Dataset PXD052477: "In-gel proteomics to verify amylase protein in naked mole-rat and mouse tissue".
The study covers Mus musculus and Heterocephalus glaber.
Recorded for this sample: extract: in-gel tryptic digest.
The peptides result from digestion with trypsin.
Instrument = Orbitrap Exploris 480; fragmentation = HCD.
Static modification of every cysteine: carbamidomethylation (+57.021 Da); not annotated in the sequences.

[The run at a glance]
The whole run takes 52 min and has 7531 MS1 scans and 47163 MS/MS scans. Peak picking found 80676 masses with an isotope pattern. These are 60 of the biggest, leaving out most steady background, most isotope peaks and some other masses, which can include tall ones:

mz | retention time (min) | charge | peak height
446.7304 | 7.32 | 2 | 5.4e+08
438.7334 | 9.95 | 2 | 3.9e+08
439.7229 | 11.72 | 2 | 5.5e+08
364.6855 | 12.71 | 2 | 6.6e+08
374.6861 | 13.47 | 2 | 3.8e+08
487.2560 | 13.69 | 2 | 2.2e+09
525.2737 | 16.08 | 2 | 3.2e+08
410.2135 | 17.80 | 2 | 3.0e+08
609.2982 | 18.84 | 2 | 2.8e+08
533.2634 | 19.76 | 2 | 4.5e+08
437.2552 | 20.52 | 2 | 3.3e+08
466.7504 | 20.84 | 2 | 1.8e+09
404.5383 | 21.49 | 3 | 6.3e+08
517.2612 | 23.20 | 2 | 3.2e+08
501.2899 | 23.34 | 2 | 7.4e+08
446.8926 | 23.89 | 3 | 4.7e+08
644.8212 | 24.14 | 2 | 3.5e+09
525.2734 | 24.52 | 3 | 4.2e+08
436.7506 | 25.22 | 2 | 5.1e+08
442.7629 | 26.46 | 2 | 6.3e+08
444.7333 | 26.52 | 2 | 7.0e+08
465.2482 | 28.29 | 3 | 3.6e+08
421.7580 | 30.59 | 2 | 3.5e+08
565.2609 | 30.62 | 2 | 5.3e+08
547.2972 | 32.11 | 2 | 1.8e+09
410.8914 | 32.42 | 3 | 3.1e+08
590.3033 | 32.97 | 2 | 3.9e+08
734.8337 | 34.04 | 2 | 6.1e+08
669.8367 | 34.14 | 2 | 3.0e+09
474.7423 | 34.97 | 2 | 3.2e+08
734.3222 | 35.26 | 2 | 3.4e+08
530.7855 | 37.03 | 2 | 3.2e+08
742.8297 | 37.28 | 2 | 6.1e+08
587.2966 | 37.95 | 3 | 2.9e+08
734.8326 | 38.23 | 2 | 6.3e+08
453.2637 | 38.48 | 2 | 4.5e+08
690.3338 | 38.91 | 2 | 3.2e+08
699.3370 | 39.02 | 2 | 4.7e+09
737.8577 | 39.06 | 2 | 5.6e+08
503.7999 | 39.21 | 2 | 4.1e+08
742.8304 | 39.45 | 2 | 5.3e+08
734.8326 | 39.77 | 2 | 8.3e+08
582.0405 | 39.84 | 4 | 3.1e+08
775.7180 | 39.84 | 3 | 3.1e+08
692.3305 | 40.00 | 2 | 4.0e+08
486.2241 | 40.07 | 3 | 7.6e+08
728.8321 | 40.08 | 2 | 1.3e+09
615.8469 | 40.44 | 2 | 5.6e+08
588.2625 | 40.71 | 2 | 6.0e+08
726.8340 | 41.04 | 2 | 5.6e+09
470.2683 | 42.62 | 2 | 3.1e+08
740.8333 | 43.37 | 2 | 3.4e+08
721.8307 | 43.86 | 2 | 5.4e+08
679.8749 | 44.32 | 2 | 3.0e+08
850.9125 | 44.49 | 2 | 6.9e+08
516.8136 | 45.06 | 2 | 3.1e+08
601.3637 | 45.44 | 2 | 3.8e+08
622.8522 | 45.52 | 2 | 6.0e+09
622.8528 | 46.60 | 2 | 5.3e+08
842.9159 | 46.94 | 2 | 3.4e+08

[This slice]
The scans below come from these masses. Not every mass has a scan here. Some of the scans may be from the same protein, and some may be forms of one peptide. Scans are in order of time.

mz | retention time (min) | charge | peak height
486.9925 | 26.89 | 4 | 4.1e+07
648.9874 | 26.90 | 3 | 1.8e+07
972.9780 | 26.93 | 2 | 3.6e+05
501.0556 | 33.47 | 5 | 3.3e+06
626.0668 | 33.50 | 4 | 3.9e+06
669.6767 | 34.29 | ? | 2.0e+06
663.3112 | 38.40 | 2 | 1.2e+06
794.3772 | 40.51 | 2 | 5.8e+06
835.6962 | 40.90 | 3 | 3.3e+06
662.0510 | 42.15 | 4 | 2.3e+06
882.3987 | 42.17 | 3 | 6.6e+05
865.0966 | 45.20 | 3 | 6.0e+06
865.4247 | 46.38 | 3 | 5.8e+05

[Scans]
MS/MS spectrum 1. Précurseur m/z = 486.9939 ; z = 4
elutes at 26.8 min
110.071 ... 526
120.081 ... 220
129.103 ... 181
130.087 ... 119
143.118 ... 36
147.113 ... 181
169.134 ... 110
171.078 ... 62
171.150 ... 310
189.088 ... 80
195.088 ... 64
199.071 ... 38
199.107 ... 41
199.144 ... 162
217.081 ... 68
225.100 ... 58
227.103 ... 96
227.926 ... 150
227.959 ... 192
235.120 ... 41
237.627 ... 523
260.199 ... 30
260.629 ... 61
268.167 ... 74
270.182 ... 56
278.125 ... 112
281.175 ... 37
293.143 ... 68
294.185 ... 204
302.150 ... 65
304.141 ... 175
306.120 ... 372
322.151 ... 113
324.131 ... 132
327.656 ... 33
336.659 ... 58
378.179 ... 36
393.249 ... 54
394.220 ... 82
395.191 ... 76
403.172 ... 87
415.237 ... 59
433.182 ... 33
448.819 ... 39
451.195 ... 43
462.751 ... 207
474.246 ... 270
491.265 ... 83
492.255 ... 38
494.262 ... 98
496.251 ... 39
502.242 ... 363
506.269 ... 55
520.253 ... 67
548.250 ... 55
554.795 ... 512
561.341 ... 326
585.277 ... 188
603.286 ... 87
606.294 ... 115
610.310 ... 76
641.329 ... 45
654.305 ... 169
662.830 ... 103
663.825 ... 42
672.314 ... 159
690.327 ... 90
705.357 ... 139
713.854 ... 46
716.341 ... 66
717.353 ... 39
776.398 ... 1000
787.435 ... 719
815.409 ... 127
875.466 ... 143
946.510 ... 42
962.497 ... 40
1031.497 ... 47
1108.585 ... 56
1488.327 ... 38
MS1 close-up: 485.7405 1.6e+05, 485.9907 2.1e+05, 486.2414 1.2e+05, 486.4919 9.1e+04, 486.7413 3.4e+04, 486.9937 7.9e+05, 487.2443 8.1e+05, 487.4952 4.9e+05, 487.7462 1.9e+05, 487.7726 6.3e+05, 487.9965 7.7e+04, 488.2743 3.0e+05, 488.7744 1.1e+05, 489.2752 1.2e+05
Annotated peaks:
147.113 → y1 +K
294.185 → y2 +F
393.249 → y3 +V
561.341 → y5 +PA
281.175 → y5^2
787.435 → y7 +PE
394.220 → y7^2
462.751 → y8^2 +H
506.269 → y9^2 +S
1108.585 → y10 +P
554.795 → y10^2
662.830 → y12^2 +SE
324.131 → b3 +EGH
520.253 → b5 +PV
260.629 → b5^2
129.103 → y1-H2O
130.087 → y1-NH3
610.310 → y11-H2O^2
306.120 → b3-H2O
403.172 → b4-H2O
502.242 → b5-H2O
603.286 → b6-H2O
302.150 → b6-H2O^2
690.327 → b7-H2O
492.255 → a5
171.078 → internal-TS-H2O
189.088 → internal-TS
195.088 → internal-GH
199.071 → internal-SE-H2O
199.107 → internal-EP-CO
217.081 → internal-SE
225.100 → internal-SH
227.103 → internal-EP
235.120 → internal-HP
268.167 → internal-PAV
304.141 → internal-PSH-H2O
322.151 → internal-PSH
395.191 → internal-PEPA
415.237 → internal-PAVF
451.195 → internal-EPSH
494.262 → internal-PEPAV
548.250 → internal-PSHPE
641.329 → internal-PEPAVF
110.071 → Imm-H
120.081 → Imm-F
Peptide: EGHPVTSEPSHPEPAVFK
Chance of being right: 99%
Not ruled out: none found

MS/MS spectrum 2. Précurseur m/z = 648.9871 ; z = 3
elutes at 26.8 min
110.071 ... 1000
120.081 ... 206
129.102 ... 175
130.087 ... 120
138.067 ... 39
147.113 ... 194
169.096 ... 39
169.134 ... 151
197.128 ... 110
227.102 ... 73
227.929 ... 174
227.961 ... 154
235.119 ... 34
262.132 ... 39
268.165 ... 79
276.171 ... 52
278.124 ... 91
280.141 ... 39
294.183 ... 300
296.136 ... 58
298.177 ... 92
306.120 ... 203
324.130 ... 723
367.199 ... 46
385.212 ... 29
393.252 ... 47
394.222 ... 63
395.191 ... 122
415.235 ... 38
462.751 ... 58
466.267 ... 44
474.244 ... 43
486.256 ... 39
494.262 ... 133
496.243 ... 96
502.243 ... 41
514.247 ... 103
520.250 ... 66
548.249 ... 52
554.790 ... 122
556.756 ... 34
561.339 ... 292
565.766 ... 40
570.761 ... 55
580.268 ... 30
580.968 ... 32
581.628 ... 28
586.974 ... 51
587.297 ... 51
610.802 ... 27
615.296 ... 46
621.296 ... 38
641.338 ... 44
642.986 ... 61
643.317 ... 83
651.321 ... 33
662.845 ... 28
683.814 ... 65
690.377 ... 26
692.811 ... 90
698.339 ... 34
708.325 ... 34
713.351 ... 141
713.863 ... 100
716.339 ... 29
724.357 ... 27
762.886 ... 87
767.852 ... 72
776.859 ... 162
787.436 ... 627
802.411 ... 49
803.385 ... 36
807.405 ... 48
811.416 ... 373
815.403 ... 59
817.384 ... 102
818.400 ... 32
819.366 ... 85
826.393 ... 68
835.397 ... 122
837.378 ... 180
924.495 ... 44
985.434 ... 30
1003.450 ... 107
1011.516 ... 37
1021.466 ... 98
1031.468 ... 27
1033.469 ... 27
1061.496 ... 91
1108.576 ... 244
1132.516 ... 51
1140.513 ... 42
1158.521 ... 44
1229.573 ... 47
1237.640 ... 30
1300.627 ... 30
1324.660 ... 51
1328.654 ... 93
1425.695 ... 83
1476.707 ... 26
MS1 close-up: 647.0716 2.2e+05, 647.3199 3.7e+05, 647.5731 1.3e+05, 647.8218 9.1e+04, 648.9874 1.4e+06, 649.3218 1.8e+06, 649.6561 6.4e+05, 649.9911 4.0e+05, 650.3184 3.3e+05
Same neutral mass as scan 1, in a different charge state and at about the same time. Recurring here: that scan's y2, y3, y5, y7, y7^2, y8^2, y10 and y10^2.
Annotated peaks:
147.113 → y1 +K
294.183 → y2 +F
393.252 → y3 +V
197.128 → y3^2
561.339 → y5 +PA
690.377 → y6 +E
787.436 → y7 +P
394.222 → y7^2
924.495 → y8 +H
462.751 → y8^2
1011.516 → y9 +S
1108.576 → y10 +P
554.790 → y10^2
1237.640 → y11 +E
1324.660 → y12 +S
1425.695 → y13 +T
713.351 → y13^2
762.886 → y14^2 +V
811.416 → y15^2 +P
324.130 → b3 +EGH
520.250 → b5 +PV
621.296 → b6 +T
708.325 → b7 +S
837.378 → b8 +E
1021.466 → b10 +PS
1158.521 → b11 +H
692.811 → b13^2 +PE
776.859 → b15^2 +PA
826.393 → b16^2 +V
129.102 → y1-H2O
130.087 → y1-NH3
276.171 → y2-H2O
385.212 → y7-H2O^2
610.802 → y11-NH3^2
802.411 → y15-H2O^2
306.120 → b3-H2O
502.243 → b5-H2O
819.366 → b8-H2O
1003.450 → b10-H2O
1140.513 → b11-H2O
570.761 → b11-H2O^2
683.814 → b13-H2O^2
767.852 → b15-H2O^2
817.384 → b16-H2O^2
296.136 → a3
642.986 → prec-H2O^3
643.317 → prec-NH3^3
169.096 → internal-PA
227.102 → internal-EP
235.119 → internal-HP
268.165 → internal-PAV
298.177 → internal-PVT
395.191 → internal-PEPA
415.235 → internal-PAVF
494.262 → internal-PEPAV
514.247 → internal-PVTSE
548.249 → internal-PSHPE
110.071 → Imm-H
120.081 → Imm-F
Peptide: EGHPVTSEPSHPEPAVFK
Chance of being right: 99%
Not ruled out: none found

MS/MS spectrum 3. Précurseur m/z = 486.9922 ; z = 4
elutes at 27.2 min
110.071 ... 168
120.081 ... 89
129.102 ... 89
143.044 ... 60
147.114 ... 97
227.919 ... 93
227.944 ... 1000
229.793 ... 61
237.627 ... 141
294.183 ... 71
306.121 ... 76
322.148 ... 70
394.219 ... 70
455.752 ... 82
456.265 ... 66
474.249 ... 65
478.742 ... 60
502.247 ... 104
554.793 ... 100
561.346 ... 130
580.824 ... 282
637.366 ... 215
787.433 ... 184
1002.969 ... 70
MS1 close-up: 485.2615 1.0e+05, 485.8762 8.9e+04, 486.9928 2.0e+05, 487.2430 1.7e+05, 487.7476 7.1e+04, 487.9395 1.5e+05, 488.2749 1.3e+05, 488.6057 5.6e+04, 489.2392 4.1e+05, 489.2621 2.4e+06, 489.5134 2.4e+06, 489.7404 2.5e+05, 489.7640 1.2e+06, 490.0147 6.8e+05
The same neutral mass as scan 2, at another charge and at about the same time. The peaks in common include that scan's y1, y2, y5, y7, y7^2 and y10^2.
Annotated peaks:
147.114 → y1 +K
294.183 → y2 +F
561.346 → y5 +PAV
787.433 → y7 +PE
394.219 → y7^2
554.793 → y10^2 +PSH
129.102 → y1-H2O
306.121 → b3-H2O
502.247 → b5-H2O
110.071 → Imm-H
120.081 → Imm-F
Peptide: EGHPVTSEPSHPEPAVFK
Chance of being right: 90%
Not ruled out: none found

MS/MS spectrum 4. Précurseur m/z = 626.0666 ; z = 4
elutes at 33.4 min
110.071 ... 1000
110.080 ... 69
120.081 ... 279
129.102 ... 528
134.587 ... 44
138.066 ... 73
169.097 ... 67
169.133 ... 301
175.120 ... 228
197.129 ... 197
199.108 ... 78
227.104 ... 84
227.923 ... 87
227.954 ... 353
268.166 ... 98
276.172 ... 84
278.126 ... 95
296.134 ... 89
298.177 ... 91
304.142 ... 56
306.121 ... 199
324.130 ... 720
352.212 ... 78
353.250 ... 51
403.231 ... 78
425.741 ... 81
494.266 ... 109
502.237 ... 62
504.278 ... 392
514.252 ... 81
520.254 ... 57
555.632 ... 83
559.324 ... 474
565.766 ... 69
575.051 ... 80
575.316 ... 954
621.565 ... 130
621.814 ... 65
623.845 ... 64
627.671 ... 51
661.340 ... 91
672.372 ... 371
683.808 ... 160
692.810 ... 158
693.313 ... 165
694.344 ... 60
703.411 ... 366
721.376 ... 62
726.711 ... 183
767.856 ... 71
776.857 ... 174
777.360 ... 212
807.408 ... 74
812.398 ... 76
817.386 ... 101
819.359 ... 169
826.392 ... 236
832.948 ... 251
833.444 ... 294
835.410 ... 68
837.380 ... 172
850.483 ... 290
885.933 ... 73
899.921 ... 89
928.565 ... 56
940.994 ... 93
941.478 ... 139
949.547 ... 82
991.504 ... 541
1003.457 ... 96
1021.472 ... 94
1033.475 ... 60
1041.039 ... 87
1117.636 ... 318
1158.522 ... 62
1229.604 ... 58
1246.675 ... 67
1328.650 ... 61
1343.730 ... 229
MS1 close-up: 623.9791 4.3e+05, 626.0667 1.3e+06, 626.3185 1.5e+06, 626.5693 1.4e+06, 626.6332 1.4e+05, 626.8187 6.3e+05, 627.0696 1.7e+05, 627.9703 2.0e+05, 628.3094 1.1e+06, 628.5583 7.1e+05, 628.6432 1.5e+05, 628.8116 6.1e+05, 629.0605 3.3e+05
Compared with scan 1, the neutral mass is about 556.29 Da heavier. Recurring here: scan 1's b3 and b5. Shifted by that mass, divided by the ion's charge: scan 1's y1 to 703.411 (y6 here), y2 to 850.483 (y7 here), y3 to 949.547 (y8 here), y5 to 1117.636 (y10 here), y5^2 to 559.324 (y10^2 here).
Annotated peaks:
175.120 → y1 +R
403.231 → y3 +LD
504.278 → y4 +T
575.316 → y5 +A
703.411 → y6 +K
352.212 → y6^2
850.483 → y7 +F
425.741 → y7^2
949.547 → y8 +V
1117.636 → y10 +PA
559.324 → y10^2
1246.675 → y11 +E
623.845 → y11^2
1343.730 → y12 +P
672.372 → y12^2
494.266 → y13^3 +H
832.948 → y15^2 +PS
555.632 → y15^3
940.994 → y17^2 +SE
991.504 → y18^2 +T
661.340 → y18^3
1041.039 → y19^2 +V
726.711 → y20^3 +P
324.130 → b3 +EGH
520.254 → b5 +PV
837.380 → b8 +TSE
1021.472 → b10 +PS
1158.522 → b11 +H
692.810 → b13^2 +PE
776.857 → b15^2 +PA
826.392 → b16^2 +V
899.921 → b17^2 +F
833.444 → y7-NH3
306.121 → b3-H2O
502.237 → b5-H2O
819.359 → b8-H2O
1003.457 → b10-H2O
683.808 → b13-H2O^2
767.856 → b15-H2O^2
817.386 → b16-H2O^2
296.134 → a3
621.565 → prec-H2O^4
621.814 → prec-NH3^4
169.097 → internal-PA
169.133 → internal-PV-CO
197.129 → internal-PV
199.108 → internal-EP-CO
227.104 → internal-EP
268.166 → internal-PAV
276.172 → internal-FK
298.177 → internal-PVT
514.252 → internal-PVTSE
110.071 → Imm-H
120.081 → Imm-F
693.313 → b13^2 iso1
777.360 → b15^2 iso1
Peptide: EGHPVTSEPSHPEPAVFKATLDR
Chance of being right: 99%
Not ruled out: none found

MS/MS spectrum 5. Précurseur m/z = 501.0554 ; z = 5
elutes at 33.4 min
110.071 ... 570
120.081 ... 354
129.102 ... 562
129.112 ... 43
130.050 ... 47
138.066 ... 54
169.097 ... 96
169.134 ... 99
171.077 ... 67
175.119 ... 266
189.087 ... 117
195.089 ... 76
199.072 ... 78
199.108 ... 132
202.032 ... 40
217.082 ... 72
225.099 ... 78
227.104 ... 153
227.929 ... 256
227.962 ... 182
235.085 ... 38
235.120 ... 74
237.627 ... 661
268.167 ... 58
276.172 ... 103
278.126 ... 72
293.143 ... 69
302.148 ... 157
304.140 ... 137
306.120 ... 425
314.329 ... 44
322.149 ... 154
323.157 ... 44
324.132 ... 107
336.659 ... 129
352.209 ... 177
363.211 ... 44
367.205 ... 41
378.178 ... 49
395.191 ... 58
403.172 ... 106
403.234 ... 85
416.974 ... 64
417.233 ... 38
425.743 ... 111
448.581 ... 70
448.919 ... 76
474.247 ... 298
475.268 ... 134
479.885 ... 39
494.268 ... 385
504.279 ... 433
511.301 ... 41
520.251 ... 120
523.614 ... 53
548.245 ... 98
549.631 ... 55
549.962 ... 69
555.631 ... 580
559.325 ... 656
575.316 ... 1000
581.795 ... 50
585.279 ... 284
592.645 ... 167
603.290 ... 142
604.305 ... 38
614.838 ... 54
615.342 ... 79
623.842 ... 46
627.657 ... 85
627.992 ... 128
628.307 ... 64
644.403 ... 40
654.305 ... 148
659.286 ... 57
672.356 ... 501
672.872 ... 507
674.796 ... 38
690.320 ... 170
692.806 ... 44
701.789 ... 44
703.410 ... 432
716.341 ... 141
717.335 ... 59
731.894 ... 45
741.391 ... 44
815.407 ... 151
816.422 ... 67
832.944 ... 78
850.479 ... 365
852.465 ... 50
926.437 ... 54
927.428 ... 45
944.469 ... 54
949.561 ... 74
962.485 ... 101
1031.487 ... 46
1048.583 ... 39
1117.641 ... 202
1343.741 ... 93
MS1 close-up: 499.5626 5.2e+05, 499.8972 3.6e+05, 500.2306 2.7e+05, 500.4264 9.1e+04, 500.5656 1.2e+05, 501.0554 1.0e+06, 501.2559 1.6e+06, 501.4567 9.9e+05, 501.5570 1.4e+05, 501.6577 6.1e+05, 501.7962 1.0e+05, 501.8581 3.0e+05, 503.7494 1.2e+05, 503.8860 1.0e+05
Same neutral mass as scan 4, in a different charge state and at about the same time. Recurring here: scan 4's y8, y10, y10^2, y11^2, y12, y13^3, y15^2 and y15^3.
Annotated peaks:
175.119 → y1 +R
403.234 → y3 +LD
504.279 → y4 +T
575.316 → y5 +A
703.410 → y6 +K
352.209 → y6^2
850.479 → y7 +F
425.743 → y7^2
949.561 → y8 +V
1117.641 → y10 +PA
559.325 → y10^2
623.842 → y11^2 +E
1343.741 → y12 +P
448.581 → y12^3
494.268 → y13^3 +H
832.944 → y15^2 +PS
555.631 → y15^3
627.657 → y17^3 +SE
324.132 → b3 +EGH
520.251 → b5 +PV
692.806 → b13^2
417.233 → y7-NH3^2
614.838 → y11-H2O^2
731.894 → y13-H2O^2
306.120 → b3-H2O
403.172 → b4-H2O
603.290 → b6-H2O
302.148 → b6-H2O^2
690.320 → b7-H2O
169.097 → internal-PA
171.077 → internal-TS-H2O
189.087 → internal-TS
195.089 → internal-GH
199.072 → internal-SE-H2O
199.108 → internal-EP-CO
217.082 → internal-SE
225.099 → internal-SH
227.104 → internal-EP
235.120 → internal-HP
268.167 → internal-PAV
276.172 → internal-FK
304.140 → internal-PSH-H2O
322.149 → internal-PSH
395.191 → internal-PEPA
548.245 → internal-PSHPE
110.071 → Imm-H
120.081 → Imm-F
129.112 → Imm-R
448.919 → y12^3 iso1
615.342 → y11-H2O^2 iso1
627.992 → y17^3 iso1
Peptide: EGHPVTSEPSHPEPAVFKATLDR
Chance of being right: 99%
Not ruled out: none found

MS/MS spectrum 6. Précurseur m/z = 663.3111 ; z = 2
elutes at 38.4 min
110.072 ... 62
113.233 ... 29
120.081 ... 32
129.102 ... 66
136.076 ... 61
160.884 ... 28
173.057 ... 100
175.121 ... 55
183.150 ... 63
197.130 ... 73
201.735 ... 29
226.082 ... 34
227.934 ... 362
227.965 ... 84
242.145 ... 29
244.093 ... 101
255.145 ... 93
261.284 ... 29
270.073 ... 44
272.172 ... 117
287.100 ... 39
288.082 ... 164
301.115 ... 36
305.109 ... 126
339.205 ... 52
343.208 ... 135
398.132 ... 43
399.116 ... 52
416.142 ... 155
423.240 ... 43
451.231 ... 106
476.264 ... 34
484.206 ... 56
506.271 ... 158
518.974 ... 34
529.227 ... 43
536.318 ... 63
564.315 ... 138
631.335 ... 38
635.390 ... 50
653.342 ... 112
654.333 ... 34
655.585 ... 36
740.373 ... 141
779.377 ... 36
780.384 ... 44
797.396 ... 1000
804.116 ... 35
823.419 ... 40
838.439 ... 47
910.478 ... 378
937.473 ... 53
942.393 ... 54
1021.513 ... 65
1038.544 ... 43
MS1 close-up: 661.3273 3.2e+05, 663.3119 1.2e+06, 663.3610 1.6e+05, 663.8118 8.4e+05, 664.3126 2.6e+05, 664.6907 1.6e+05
Annotated peaks:
175.121 → y1 +R
272.172 → y2 +P
343.208 → y3 +A
506.271 → y4 +Y
653.342 → y5 +F
740.373 → y6 +S
797.396 → y7 +G
910.478 → y8 +L
1038.544 → y9 +Q
173.057 → b2 +DG
288.082 → b3 +D
416.142 → b4 +Q
529.227 → b5 +L
255.145 → y2-NH3
779.377 → y7-H2O
1021.513 → y9-NH3
270.073 → b3-H2O
398.132 → b4-H2O
399.116 → b4-NH3
244.093 → internal-DQ
301.115 → internal-GDQ
120.081 → Imm-F
136.076 → Imm-Y
Peptide: DGDQLGSFYAPR
Chance of being right: 99%
Not ruled out: none found

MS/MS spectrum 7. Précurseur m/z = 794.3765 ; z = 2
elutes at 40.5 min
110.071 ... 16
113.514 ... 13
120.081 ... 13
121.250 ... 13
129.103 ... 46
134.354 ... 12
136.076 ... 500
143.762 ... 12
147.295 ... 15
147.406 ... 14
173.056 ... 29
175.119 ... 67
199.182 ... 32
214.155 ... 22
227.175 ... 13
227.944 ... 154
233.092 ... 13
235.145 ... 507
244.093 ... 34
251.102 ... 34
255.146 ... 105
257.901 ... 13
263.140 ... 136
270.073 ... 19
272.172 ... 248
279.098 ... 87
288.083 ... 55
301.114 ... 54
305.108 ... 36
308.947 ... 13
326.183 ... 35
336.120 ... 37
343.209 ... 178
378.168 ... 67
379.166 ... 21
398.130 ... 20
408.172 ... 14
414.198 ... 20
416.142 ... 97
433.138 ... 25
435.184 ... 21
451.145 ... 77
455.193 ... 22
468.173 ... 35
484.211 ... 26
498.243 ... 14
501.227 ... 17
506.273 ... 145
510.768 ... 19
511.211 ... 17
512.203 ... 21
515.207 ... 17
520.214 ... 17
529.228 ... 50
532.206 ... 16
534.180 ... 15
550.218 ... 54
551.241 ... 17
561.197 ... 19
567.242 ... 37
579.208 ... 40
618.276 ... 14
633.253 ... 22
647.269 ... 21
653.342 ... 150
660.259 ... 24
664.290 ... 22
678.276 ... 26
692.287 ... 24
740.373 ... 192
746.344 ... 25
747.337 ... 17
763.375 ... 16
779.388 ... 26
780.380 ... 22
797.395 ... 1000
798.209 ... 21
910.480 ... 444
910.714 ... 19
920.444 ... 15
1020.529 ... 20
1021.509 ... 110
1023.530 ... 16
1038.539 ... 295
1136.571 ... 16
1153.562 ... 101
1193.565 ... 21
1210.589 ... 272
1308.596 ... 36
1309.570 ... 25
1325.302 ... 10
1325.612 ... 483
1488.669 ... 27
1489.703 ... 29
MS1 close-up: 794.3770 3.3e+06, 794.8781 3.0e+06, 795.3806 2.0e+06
Relative to scan 6, the neutral mass is about 262.13 Da heavier. The peaks in common include that scan's y2, y3, y4, y5, y6, y7, y8 and y9. Moved by the same mass: scan 6's b2 to 435.184 (b4 here), b3 to 550.218 (b5 here), b4 to 678.276 (b6 here).
Annotated peaks:
175.119 → y1 +R
272.172 → y2 +P
343.209 → y3 +A
506.273 → y4 +Y
653.342 → y5 +F
740.373 → y6 +S
797.395 → y7 +G
910.480 → y8 +L
1038.539 → y9 +Q
1153.562 → y10 +D
1210.589 → y11 +G
1325.612 → y12 +D
1488.669 → y13 +Y
263.140 → b2 +VY
378.168 → b3 +D
435.184 → b4 +G
550.218 → b5 +D
678.276 → b6 +Q
255.146 → y2-NH3
326.183 → y3-NH3
779.388 → y7-H2O
1020.529 → y9-H2O
1021.509 → y9-NH3
510.768 → y9-H2O^2
1193.565 → y11-NH3
1308.596 → y12-NH3
532.206 → b5-H2O
660.259 → b6-H2O
235.145 → a2
173.056 → internal-DG
244.093 → internal-DQ
251.102 → internal-YD-CO
279.098 → internal-YD
288.083 → internal-DGD
301.114 → internal-GDQ
336.120 → internal-YDG
414.198 → internal-GDQL
416.142 → internal-DGDQ
451.145 → internal-YDGD
455.193 → internal-GSFY
120.081 → Imm-F
136.076 → Imm-Y
Peptide: VYDGDQLGSFYAPR
Chance of being right: 99%
Not ruled out: none found

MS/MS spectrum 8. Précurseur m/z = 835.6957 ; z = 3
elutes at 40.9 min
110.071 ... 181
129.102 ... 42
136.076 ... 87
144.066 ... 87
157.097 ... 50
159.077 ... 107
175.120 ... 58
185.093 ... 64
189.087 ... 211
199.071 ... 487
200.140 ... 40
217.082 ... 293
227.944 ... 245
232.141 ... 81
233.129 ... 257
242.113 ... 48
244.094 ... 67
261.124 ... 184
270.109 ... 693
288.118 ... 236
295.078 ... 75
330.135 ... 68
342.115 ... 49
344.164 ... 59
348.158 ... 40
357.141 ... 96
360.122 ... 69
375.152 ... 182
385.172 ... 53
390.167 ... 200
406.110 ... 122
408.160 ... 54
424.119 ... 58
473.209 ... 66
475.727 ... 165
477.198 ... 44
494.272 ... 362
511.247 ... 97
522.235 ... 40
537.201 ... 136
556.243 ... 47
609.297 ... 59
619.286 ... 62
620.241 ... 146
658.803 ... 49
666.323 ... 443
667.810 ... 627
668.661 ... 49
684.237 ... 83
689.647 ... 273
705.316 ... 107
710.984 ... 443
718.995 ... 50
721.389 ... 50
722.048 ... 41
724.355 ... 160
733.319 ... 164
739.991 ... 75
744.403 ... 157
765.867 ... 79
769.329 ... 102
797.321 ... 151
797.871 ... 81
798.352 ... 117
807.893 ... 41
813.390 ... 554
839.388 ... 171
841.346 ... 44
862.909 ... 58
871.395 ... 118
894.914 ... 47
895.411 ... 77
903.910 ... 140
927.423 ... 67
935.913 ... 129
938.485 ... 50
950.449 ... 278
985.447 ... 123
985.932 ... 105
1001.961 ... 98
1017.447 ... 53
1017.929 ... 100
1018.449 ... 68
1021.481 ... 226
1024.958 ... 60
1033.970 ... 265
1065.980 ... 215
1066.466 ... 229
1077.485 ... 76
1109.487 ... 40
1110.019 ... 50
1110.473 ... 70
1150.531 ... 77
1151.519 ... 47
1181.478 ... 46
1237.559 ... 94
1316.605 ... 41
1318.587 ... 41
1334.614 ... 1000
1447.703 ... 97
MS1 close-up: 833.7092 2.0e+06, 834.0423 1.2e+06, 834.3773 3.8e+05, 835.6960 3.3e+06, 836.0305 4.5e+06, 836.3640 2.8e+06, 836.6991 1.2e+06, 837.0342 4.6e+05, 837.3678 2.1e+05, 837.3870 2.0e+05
Annotated peaks:
175.120 → y1 +R
232.141 → y2 +G
494.272 → y4 +YV
609.297 → y5 +D
666.323 → y6 +G
813.390 → y7 +F
950.449 → y8 +H
475.727 → y8^2
1021.481 → y9 +A
511.247 → y9^2
1150.531 → y10 +E
1237.559 → y11 +S
619.286 → y11^2
1334.614 → y12 +P
667.810 → y12^2
1447.703 → y13 +L
724.355 → y13^2
797.871 → y14^2 +M(ox)
871.395 → y15^2 +M(ox)
935.913 → y16^2 +E
1017.447 → y17^2 +Y
1065.980 → y18^2 +P
1109.487 → y19^2 +S
739.991 → y19^3
217.082 → b2 +DT
288.118 → b3 +A
375.152 → b4 +S
1316.605 → y12-H2O
658.803 → y12-H2O^2
765.867 → y14-CH4SO^2
839.388 → y15-CH4SO^2
903.910 → y16-CH4SO^2
985.447 → y17-CH4SO^2
1033.970 → y18-CH4SO^2
1077.485 → y19-CH4SO^2
199.071 → b2-H2O
270.109 → b3-H2O
357.141 → b4-H2O
189.087 → a2
129.102 → internal-VG-CO
157.097 → internal-VG
159.077 → internal-AS
185.093 → internal-SP
233.129 → internal-PY-CO
261.124 → internal-PY
295.078 → internal-M(ox)M(ox)
348.158 → internal-SPY
385.172 → internal-PSEA
390.167 → internal-PYE
406.110 → internal-EM(ox)M(ox)-H2O
408.160 → internal-M(ox)M(ox)L
424.119 → internal-EM(ox)M(ox)
477.198 → internal-SPYE
522.235 → internal-PSEAH
537.201 → internal-PYEM(ox)
684.237 → internal-PYEM(ox)M(ox)
797.321 → internal-PYEM(ox)M(ox)L
110.071 → Imm-H
136.076 → Imm-Y
Peptide: DTASPYEM(ox)M(ox)LPSEAHFGDYVGR
Chance of being right: 99%
Not ruled out: none found

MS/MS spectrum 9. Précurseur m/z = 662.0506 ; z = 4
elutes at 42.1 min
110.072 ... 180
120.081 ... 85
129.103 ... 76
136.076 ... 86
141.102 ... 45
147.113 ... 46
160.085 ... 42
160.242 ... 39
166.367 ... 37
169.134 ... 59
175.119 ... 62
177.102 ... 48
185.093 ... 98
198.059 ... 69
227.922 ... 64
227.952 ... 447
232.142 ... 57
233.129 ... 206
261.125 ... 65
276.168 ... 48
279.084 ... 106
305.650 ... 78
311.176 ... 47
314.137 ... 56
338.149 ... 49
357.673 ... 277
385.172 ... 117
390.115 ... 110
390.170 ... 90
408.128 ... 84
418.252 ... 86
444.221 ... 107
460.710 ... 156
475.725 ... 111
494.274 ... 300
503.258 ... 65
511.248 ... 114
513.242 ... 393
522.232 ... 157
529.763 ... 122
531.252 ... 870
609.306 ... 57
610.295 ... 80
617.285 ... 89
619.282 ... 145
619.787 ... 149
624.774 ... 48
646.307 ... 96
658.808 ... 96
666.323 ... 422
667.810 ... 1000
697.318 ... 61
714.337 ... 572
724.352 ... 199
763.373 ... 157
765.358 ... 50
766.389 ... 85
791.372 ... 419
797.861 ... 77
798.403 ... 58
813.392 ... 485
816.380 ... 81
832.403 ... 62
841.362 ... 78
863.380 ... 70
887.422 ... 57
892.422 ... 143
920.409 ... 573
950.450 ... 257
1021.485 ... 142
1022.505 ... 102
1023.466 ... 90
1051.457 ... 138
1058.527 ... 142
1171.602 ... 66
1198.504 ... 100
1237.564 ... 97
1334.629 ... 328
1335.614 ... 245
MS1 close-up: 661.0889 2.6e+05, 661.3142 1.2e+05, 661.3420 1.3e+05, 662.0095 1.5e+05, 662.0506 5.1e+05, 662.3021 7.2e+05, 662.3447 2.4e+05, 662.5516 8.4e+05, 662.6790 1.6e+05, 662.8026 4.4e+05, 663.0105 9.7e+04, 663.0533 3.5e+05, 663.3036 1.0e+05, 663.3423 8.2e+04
Compared with scan 8, this peptide measures about 140.11 Da heavier. Recurring here: scan 8's y9, y9^2, y11, y11^2, y12, y12^2, y13^2 and y14^2.
Annotated peaks:
175.119 → y1 +R
232.142 → y2 +G
494.274 → y4 +YV
609.306 → y5 +D
666.323 → y6 +G
813.392 → y7 +F
950.450 → y8 +H
475.725 → y8^2
1021.485 → y9 +A
511.248 → y9^2
1237.564 → y11 +SE
619.282 → y11^2
1334.629 → y12 +P
667.810 → y12^2
724.352 → y13^2 +L
797.861 → y14^2 +M(ox)
863.380 → y15^2 +M
444.221 → b4
531.252 → b5 +S
791.372 → b7 +PY
920.409 → b8 +E
460.710 → b8^2
1051.457 → b9 +M
1198.504 → b10 +M(ox)
658.808 → y12-H2O^2
513.242 → b5-H2O
610.295 → b6-H2O
305.650 → b6-H2O^2
503.258 → a5
763.373 → a7
892.422 → a8
185.093 → internal-SP
233.129 → internal-PY-CO
261.125 → internal-PY
279.084 → internal-MM(ox)
314.137 → internal-PSE
338.149 → internal-EAH
385.172 → internal-PSEA
390.115 → internal-EMM(ox)-H2O
390.170 → internal-PYE
408.128 → internal-EMM(ox)
522.232 → internal-PSEAH
110.072 → Imm-H
120.081 → Imm-F
136.076 → Imm-Y
619.787 → y11^2 iso1
Peptide: RDTASPYEMM(ox)LPSEAHFGDYVGR
Chance of being right: 98%
Not ruled out: none found

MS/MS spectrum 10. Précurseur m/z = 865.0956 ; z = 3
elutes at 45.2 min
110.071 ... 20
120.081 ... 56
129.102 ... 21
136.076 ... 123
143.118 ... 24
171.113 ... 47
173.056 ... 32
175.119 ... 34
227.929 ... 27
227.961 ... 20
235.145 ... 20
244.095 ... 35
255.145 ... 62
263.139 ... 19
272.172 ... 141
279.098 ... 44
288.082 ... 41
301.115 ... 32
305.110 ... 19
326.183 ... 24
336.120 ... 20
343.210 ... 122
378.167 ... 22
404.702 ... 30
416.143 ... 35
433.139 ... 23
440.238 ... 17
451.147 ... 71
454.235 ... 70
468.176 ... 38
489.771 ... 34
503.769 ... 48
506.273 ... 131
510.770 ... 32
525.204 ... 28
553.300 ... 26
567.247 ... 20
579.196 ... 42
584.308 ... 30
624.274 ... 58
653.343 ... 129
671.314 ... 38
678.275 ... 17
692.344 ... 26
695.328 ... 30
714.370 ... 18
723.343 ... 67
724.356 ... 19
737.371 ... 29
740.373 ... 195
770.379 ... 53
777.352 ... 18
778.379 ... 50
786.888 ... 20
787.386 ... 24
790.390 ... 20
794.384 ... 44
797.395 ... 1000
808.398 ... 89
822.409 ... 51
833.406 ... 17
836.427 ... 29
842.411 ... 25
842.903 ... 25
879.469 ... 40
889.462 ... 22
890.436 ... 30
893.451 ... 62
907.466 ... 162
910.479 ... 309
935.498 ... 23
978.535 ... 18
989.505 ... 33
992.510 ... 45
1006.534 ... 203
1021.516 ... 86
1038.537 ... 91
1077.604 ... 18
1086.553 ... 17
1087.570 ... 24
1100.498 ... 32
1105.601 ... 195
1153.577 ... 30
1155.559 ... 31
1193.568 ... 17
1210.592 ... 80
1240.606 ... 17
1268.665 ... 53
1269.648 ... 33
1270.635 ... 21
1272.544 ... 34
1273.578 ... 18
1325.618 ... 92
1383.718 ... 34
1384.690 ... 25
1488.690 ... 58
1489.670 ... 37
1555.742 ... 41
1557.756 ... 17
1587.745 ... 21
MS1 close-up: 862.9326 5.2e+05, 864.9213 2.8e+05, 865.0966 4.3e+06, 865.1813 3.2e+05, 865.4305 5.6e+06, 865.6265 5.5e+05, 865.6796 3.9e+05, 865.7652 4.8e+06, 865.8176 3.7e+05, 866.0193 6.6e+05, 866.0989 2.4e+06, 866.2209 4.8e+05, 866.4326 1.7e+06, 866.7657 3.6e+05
Relative to scan 7, this peptide measures about 1005.53 Da heavier. The peaks in common include scan 7's y6, y7, y8, y9, y10, y11, y12 and y13. Moved by the same mass: that scan's b2 to 1268.665 (b12 here), b5 to 1555.742 (b15 here).
Annotated peaks:
175.119 → y1 +R
272.172 → y2 +P
343.210 → y3 +A
506.273 → y4 +Y
653.343 → y5 +F
740.373 → y6 +S
797.395 → y7 +G
910.479 → y8 +L
1038.537 → y9 +Q
1153.577 → y10 +D
1210.592 → y11 +G
1325.618 → y12 +D
1488.690 → y13 +Y
1587.745 → y14 +V
794.384 → y14^2
893.451 → y16^2 +VV
1155.559 → y21^2
1240.606 → y23^2 +GI
171.113 → b2 +LG
808.398 → b8
404.702 → b8^2
907.466 → b9 +V
454.235 → b9^2
1006.534 → b10 +V
503.769 → b10^2
1105.601 → b11 +V
553.300 → b11^2
1268.665 → b12 +Y
692.344 → b13^2 +D
1555.742 → b15 +GD
778.379 → b15^2
842.411 → b16^2 +Q
255.145 → y2-NH3
326.183 → y3-NH3
723.343 → y6-NH3
1021.516 → y9-NH3
510.770 → y9-H2O^2
1193.568 → y11-NH3
790.390 → b8-H2O
889.462 → b9-H2O
890.436 → b9-NH3
989.505 → b10-NH3
833.406 → b16-H2O^2
143.118 → a2
879.469 → a9
978.535 → a10
1077.604 → a11
173.056 → internal-DG
235.145 → internal-VY-CO
244.095 → internal-DQ
263.139 → internal-VY
279.098 → internal-YD
288.082 → internal-DGD
301.115 → internal-GDQ
336.120 → internal-YDG
378.167 → internal-VYD
416.143 → internal-DGDQ
451.147 → internal-YDGD
110.071 → Imm-H
120.081 → Imm-F
136.076 → Imm-Y
Peptide: LGIGNDTHVVVYDGDQLGSFYAPR
Chance of being right: 99%
Not ruled out: none found

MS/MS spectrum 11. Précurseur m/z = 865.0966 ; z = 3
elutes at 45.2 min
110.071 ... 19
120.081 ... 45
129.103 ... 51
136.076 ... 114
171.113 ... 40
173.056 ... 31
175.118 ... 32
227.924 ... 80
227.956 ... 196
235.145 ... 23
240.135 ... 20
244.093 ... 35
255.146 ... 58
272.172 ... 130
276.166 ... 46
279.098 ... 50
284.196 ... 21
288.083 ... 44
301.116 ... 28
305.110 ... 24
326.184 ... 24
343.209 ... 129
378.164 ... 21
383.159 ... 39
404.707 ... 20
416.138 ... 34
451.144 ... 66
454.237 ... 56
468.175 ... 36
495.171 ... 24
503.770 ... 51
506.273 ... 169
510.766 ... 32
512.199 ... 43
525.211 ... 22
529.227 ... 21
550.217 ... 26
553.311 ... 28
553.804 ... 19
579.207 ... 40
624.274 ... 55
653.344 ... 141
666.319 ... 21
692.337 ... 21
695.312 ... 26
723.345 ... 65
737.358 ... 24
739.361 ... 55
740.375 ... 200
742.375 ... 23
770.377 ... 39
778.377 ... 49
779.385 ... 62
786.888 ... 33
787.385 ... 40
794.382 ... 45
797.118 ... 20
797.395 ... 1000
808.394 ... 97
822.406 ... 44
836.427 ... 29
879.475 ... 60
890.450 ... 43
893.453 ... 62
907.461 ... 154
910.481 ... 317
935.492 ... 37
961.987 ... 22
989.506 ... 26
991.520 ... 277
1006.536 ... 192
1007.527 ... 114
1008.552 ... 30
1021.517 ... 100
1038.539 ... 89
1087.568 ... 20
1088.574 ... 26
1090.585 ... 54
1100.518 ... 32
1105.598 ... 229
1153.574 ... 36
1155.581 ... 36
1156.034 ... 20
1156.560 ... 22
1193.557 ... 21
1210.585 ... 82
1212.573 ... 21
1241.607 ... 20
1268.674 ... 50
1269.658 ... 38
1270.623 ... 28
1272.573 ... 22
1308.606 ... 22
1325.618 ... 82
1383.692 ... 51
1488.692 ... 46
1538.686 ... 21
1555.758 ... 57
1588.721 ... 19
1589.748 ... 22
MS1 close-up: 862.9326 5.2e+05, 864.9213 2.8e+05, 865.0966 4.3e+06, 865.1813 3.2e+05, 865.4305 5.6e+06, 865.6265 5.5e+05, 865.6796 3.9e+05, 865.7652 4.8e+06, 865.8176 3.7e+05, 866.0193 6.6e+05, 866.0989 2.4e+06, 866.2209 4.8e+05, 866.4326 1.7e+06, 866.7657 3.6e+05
The same precursor as scan 10 and at about the same time. Shared peaks include scan 10's y8, y9, y10, y11, y12, y13, y14^2 and y16^2.
Annotated peaks:
175.118 → y1 +R
272.172 → y2 +P
343.209 → y3 +A
506.273 → y4 +Y
653.344 → y5 +F
740.375 → y6 +S
797.395 → y7 +G
910.481 → y8 +L
1038.539 → y9 +Q
1153.574 → y10 +D
1210.585 → y11 +G
1325.618 → y12 +D
1488.692 → y13 +Y
794.382 → y14^2 +V
893.453 → y16^2 +VV
961.987 → y17^2 +H
171.113 → b2 +LG
284.196 → b3 +I
808.394 → b8
404.707 → b8^2
907.461 → b9 +V
454.237 → b9^2
1006.536 → b10 +V
503.770 → b10^2
1105.598 → b11 +V
553.311 → b11^2
1268.674 → b12 +Y
1383.692 → b13 +D
692.337 → b13^2
1555.758 → b15 +GD
778.377 → b15^2
255.146 → y2-NH3
326.184 → y3-NH3
723.345 → y6-NH3
779.385 → y7-H2O
1021.517 → y9-NH3
510.766 → y9-H2O^2
1193.557 → y11-NH3
1308.606 → y12-NH3
890.450 → b9-NH3
989.506 → b10-NH3
1088.574 → b11-NH3
879.475 → a9
173.056 → internal-DG
244.093 → internal-DQ
279.098 → internal-YD
288.083 → internal-DGD
301.116 → internal-GDQ
378.164 → internal-VYD
451.144 → internal-YDGD
110.071 → Imm-H
120.081 → Imm-F
136.076 → Imm-Y
Peptide: LGIGNDTHVVVYDGDQLGSFYAPR
Chance of being right: 99%
Not ruled out: none found

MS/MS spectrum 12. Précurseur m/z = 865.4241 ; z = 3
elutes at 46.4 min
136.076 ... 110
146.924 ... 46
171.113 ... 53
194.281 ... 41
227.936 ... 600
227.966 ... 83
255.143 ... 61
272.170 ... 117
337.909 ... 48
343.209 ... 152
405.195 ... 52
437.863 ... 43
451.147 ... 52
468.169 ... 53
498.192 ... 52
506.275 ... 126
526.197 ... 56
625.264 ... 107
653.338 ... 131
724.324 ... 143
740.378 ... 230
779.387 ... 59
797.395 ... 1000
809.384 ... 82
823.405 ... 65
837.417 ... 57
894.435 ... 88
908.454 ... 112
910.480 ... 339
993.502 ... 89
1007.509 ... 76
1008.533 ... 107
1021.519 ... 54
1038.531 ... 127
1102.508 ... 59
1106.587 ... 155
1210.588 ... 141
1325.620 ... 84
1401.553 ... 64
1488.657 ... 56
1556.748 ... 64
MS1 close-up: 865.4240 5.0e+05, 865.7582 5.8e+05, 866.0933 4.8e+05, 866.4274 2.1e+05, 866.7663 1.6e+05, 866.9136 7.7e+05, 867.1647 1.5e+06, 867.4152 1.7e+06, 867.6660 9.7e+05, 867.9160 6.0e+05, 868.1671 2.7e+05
Relative to scan 11, the neutral mass is about 0.98 Da heavier. Recurring here: that scan's y4, y5, y6, y7, y8, y9, y11 and y12. Moved by the same mass, divided by the ion's charge: that scan's b8 to 809.384, b8^2 to 405.195, b9 to 908.454, b10 to 1007.509, b11 to 1106.587.
Annotated peaks:
272.170 → y2 +PR
343.209 → y3 +A
506.275 → y4 +Y
653.338 → y5 +F
740.378 → y6 +S
797.395 → y7 +G
910.480 → y8 +L
1038.531 → y9 +Q
1210.588 → y11 +GD
1325.620 → y12 +D
1488.657 → y13 +Y
171.113 → b2 +LG
809.384 → b8
405.195 → b8^2
908.454 → b9 +V
1007.509 → b10 +V
1106.587 → b11 +V
1556.748 → b15
255.143 → y2-NH3
779.387 → y7-H2O
1021.519 → y9-NH3
451.147 → internal-YDGD
136.076 → Imm-Y
Peptide: LGIGN(deam)DTHVVVYDGDQLGSFYAPR
Chance of being right: 90%
Not ruled out: none found

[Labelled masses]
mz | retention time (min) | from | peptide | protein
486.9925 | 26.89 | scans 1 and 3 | EGHPVTSEPSHPEPAVFK | Tst
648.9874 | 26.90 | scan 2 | EGHPVTSEPSHPEPAVFK | Tst
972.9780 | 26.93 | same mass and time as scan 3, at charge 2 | EGHPVTSEPSHPEPAVFK | Tst
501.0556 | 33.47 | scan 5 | EGHPVTSEPSHPEPAVFKATLDR | Tst
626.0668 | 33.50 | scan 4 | EGHPVTSEPSHPEPAVFKATLDR | Tst
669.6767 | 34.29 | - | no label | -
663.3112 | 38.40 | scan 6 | DGDQLGSFYAPR | Tst
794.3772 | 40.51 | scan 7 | VYDGDQLGSFYAPR | Tst
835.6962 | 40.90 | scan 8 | DTASPYEM(ox)M(ox)LPSEAHFGDYVGR | Tst
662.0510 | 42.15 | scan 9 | RDTASPYEMM(ox)LPSEAHFGDYVGR | Tst
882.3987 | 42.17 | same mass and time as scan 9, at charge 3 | RDTASPYEMM(ox)LPSEAHFGDYVGR | Tst
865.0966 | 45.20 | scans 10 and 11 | LGIGNDTHVVVYDGDQLGSFYAPR | Tst
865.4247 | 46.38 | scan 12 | LGIGN(deam)DTHVVVYDGDQLGSFYAPR | Tst

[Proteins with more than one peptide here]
- Scans 1, 2, 3, 4, 5, 6, 7, 8, 9, 10, 11 and 12: 7 peptides of Sulfurtransferase (Tst, A0AAX6P8G5, Heterocephalus glaber). These scans cover residues 103-149 and 175-197 of its 335 residues.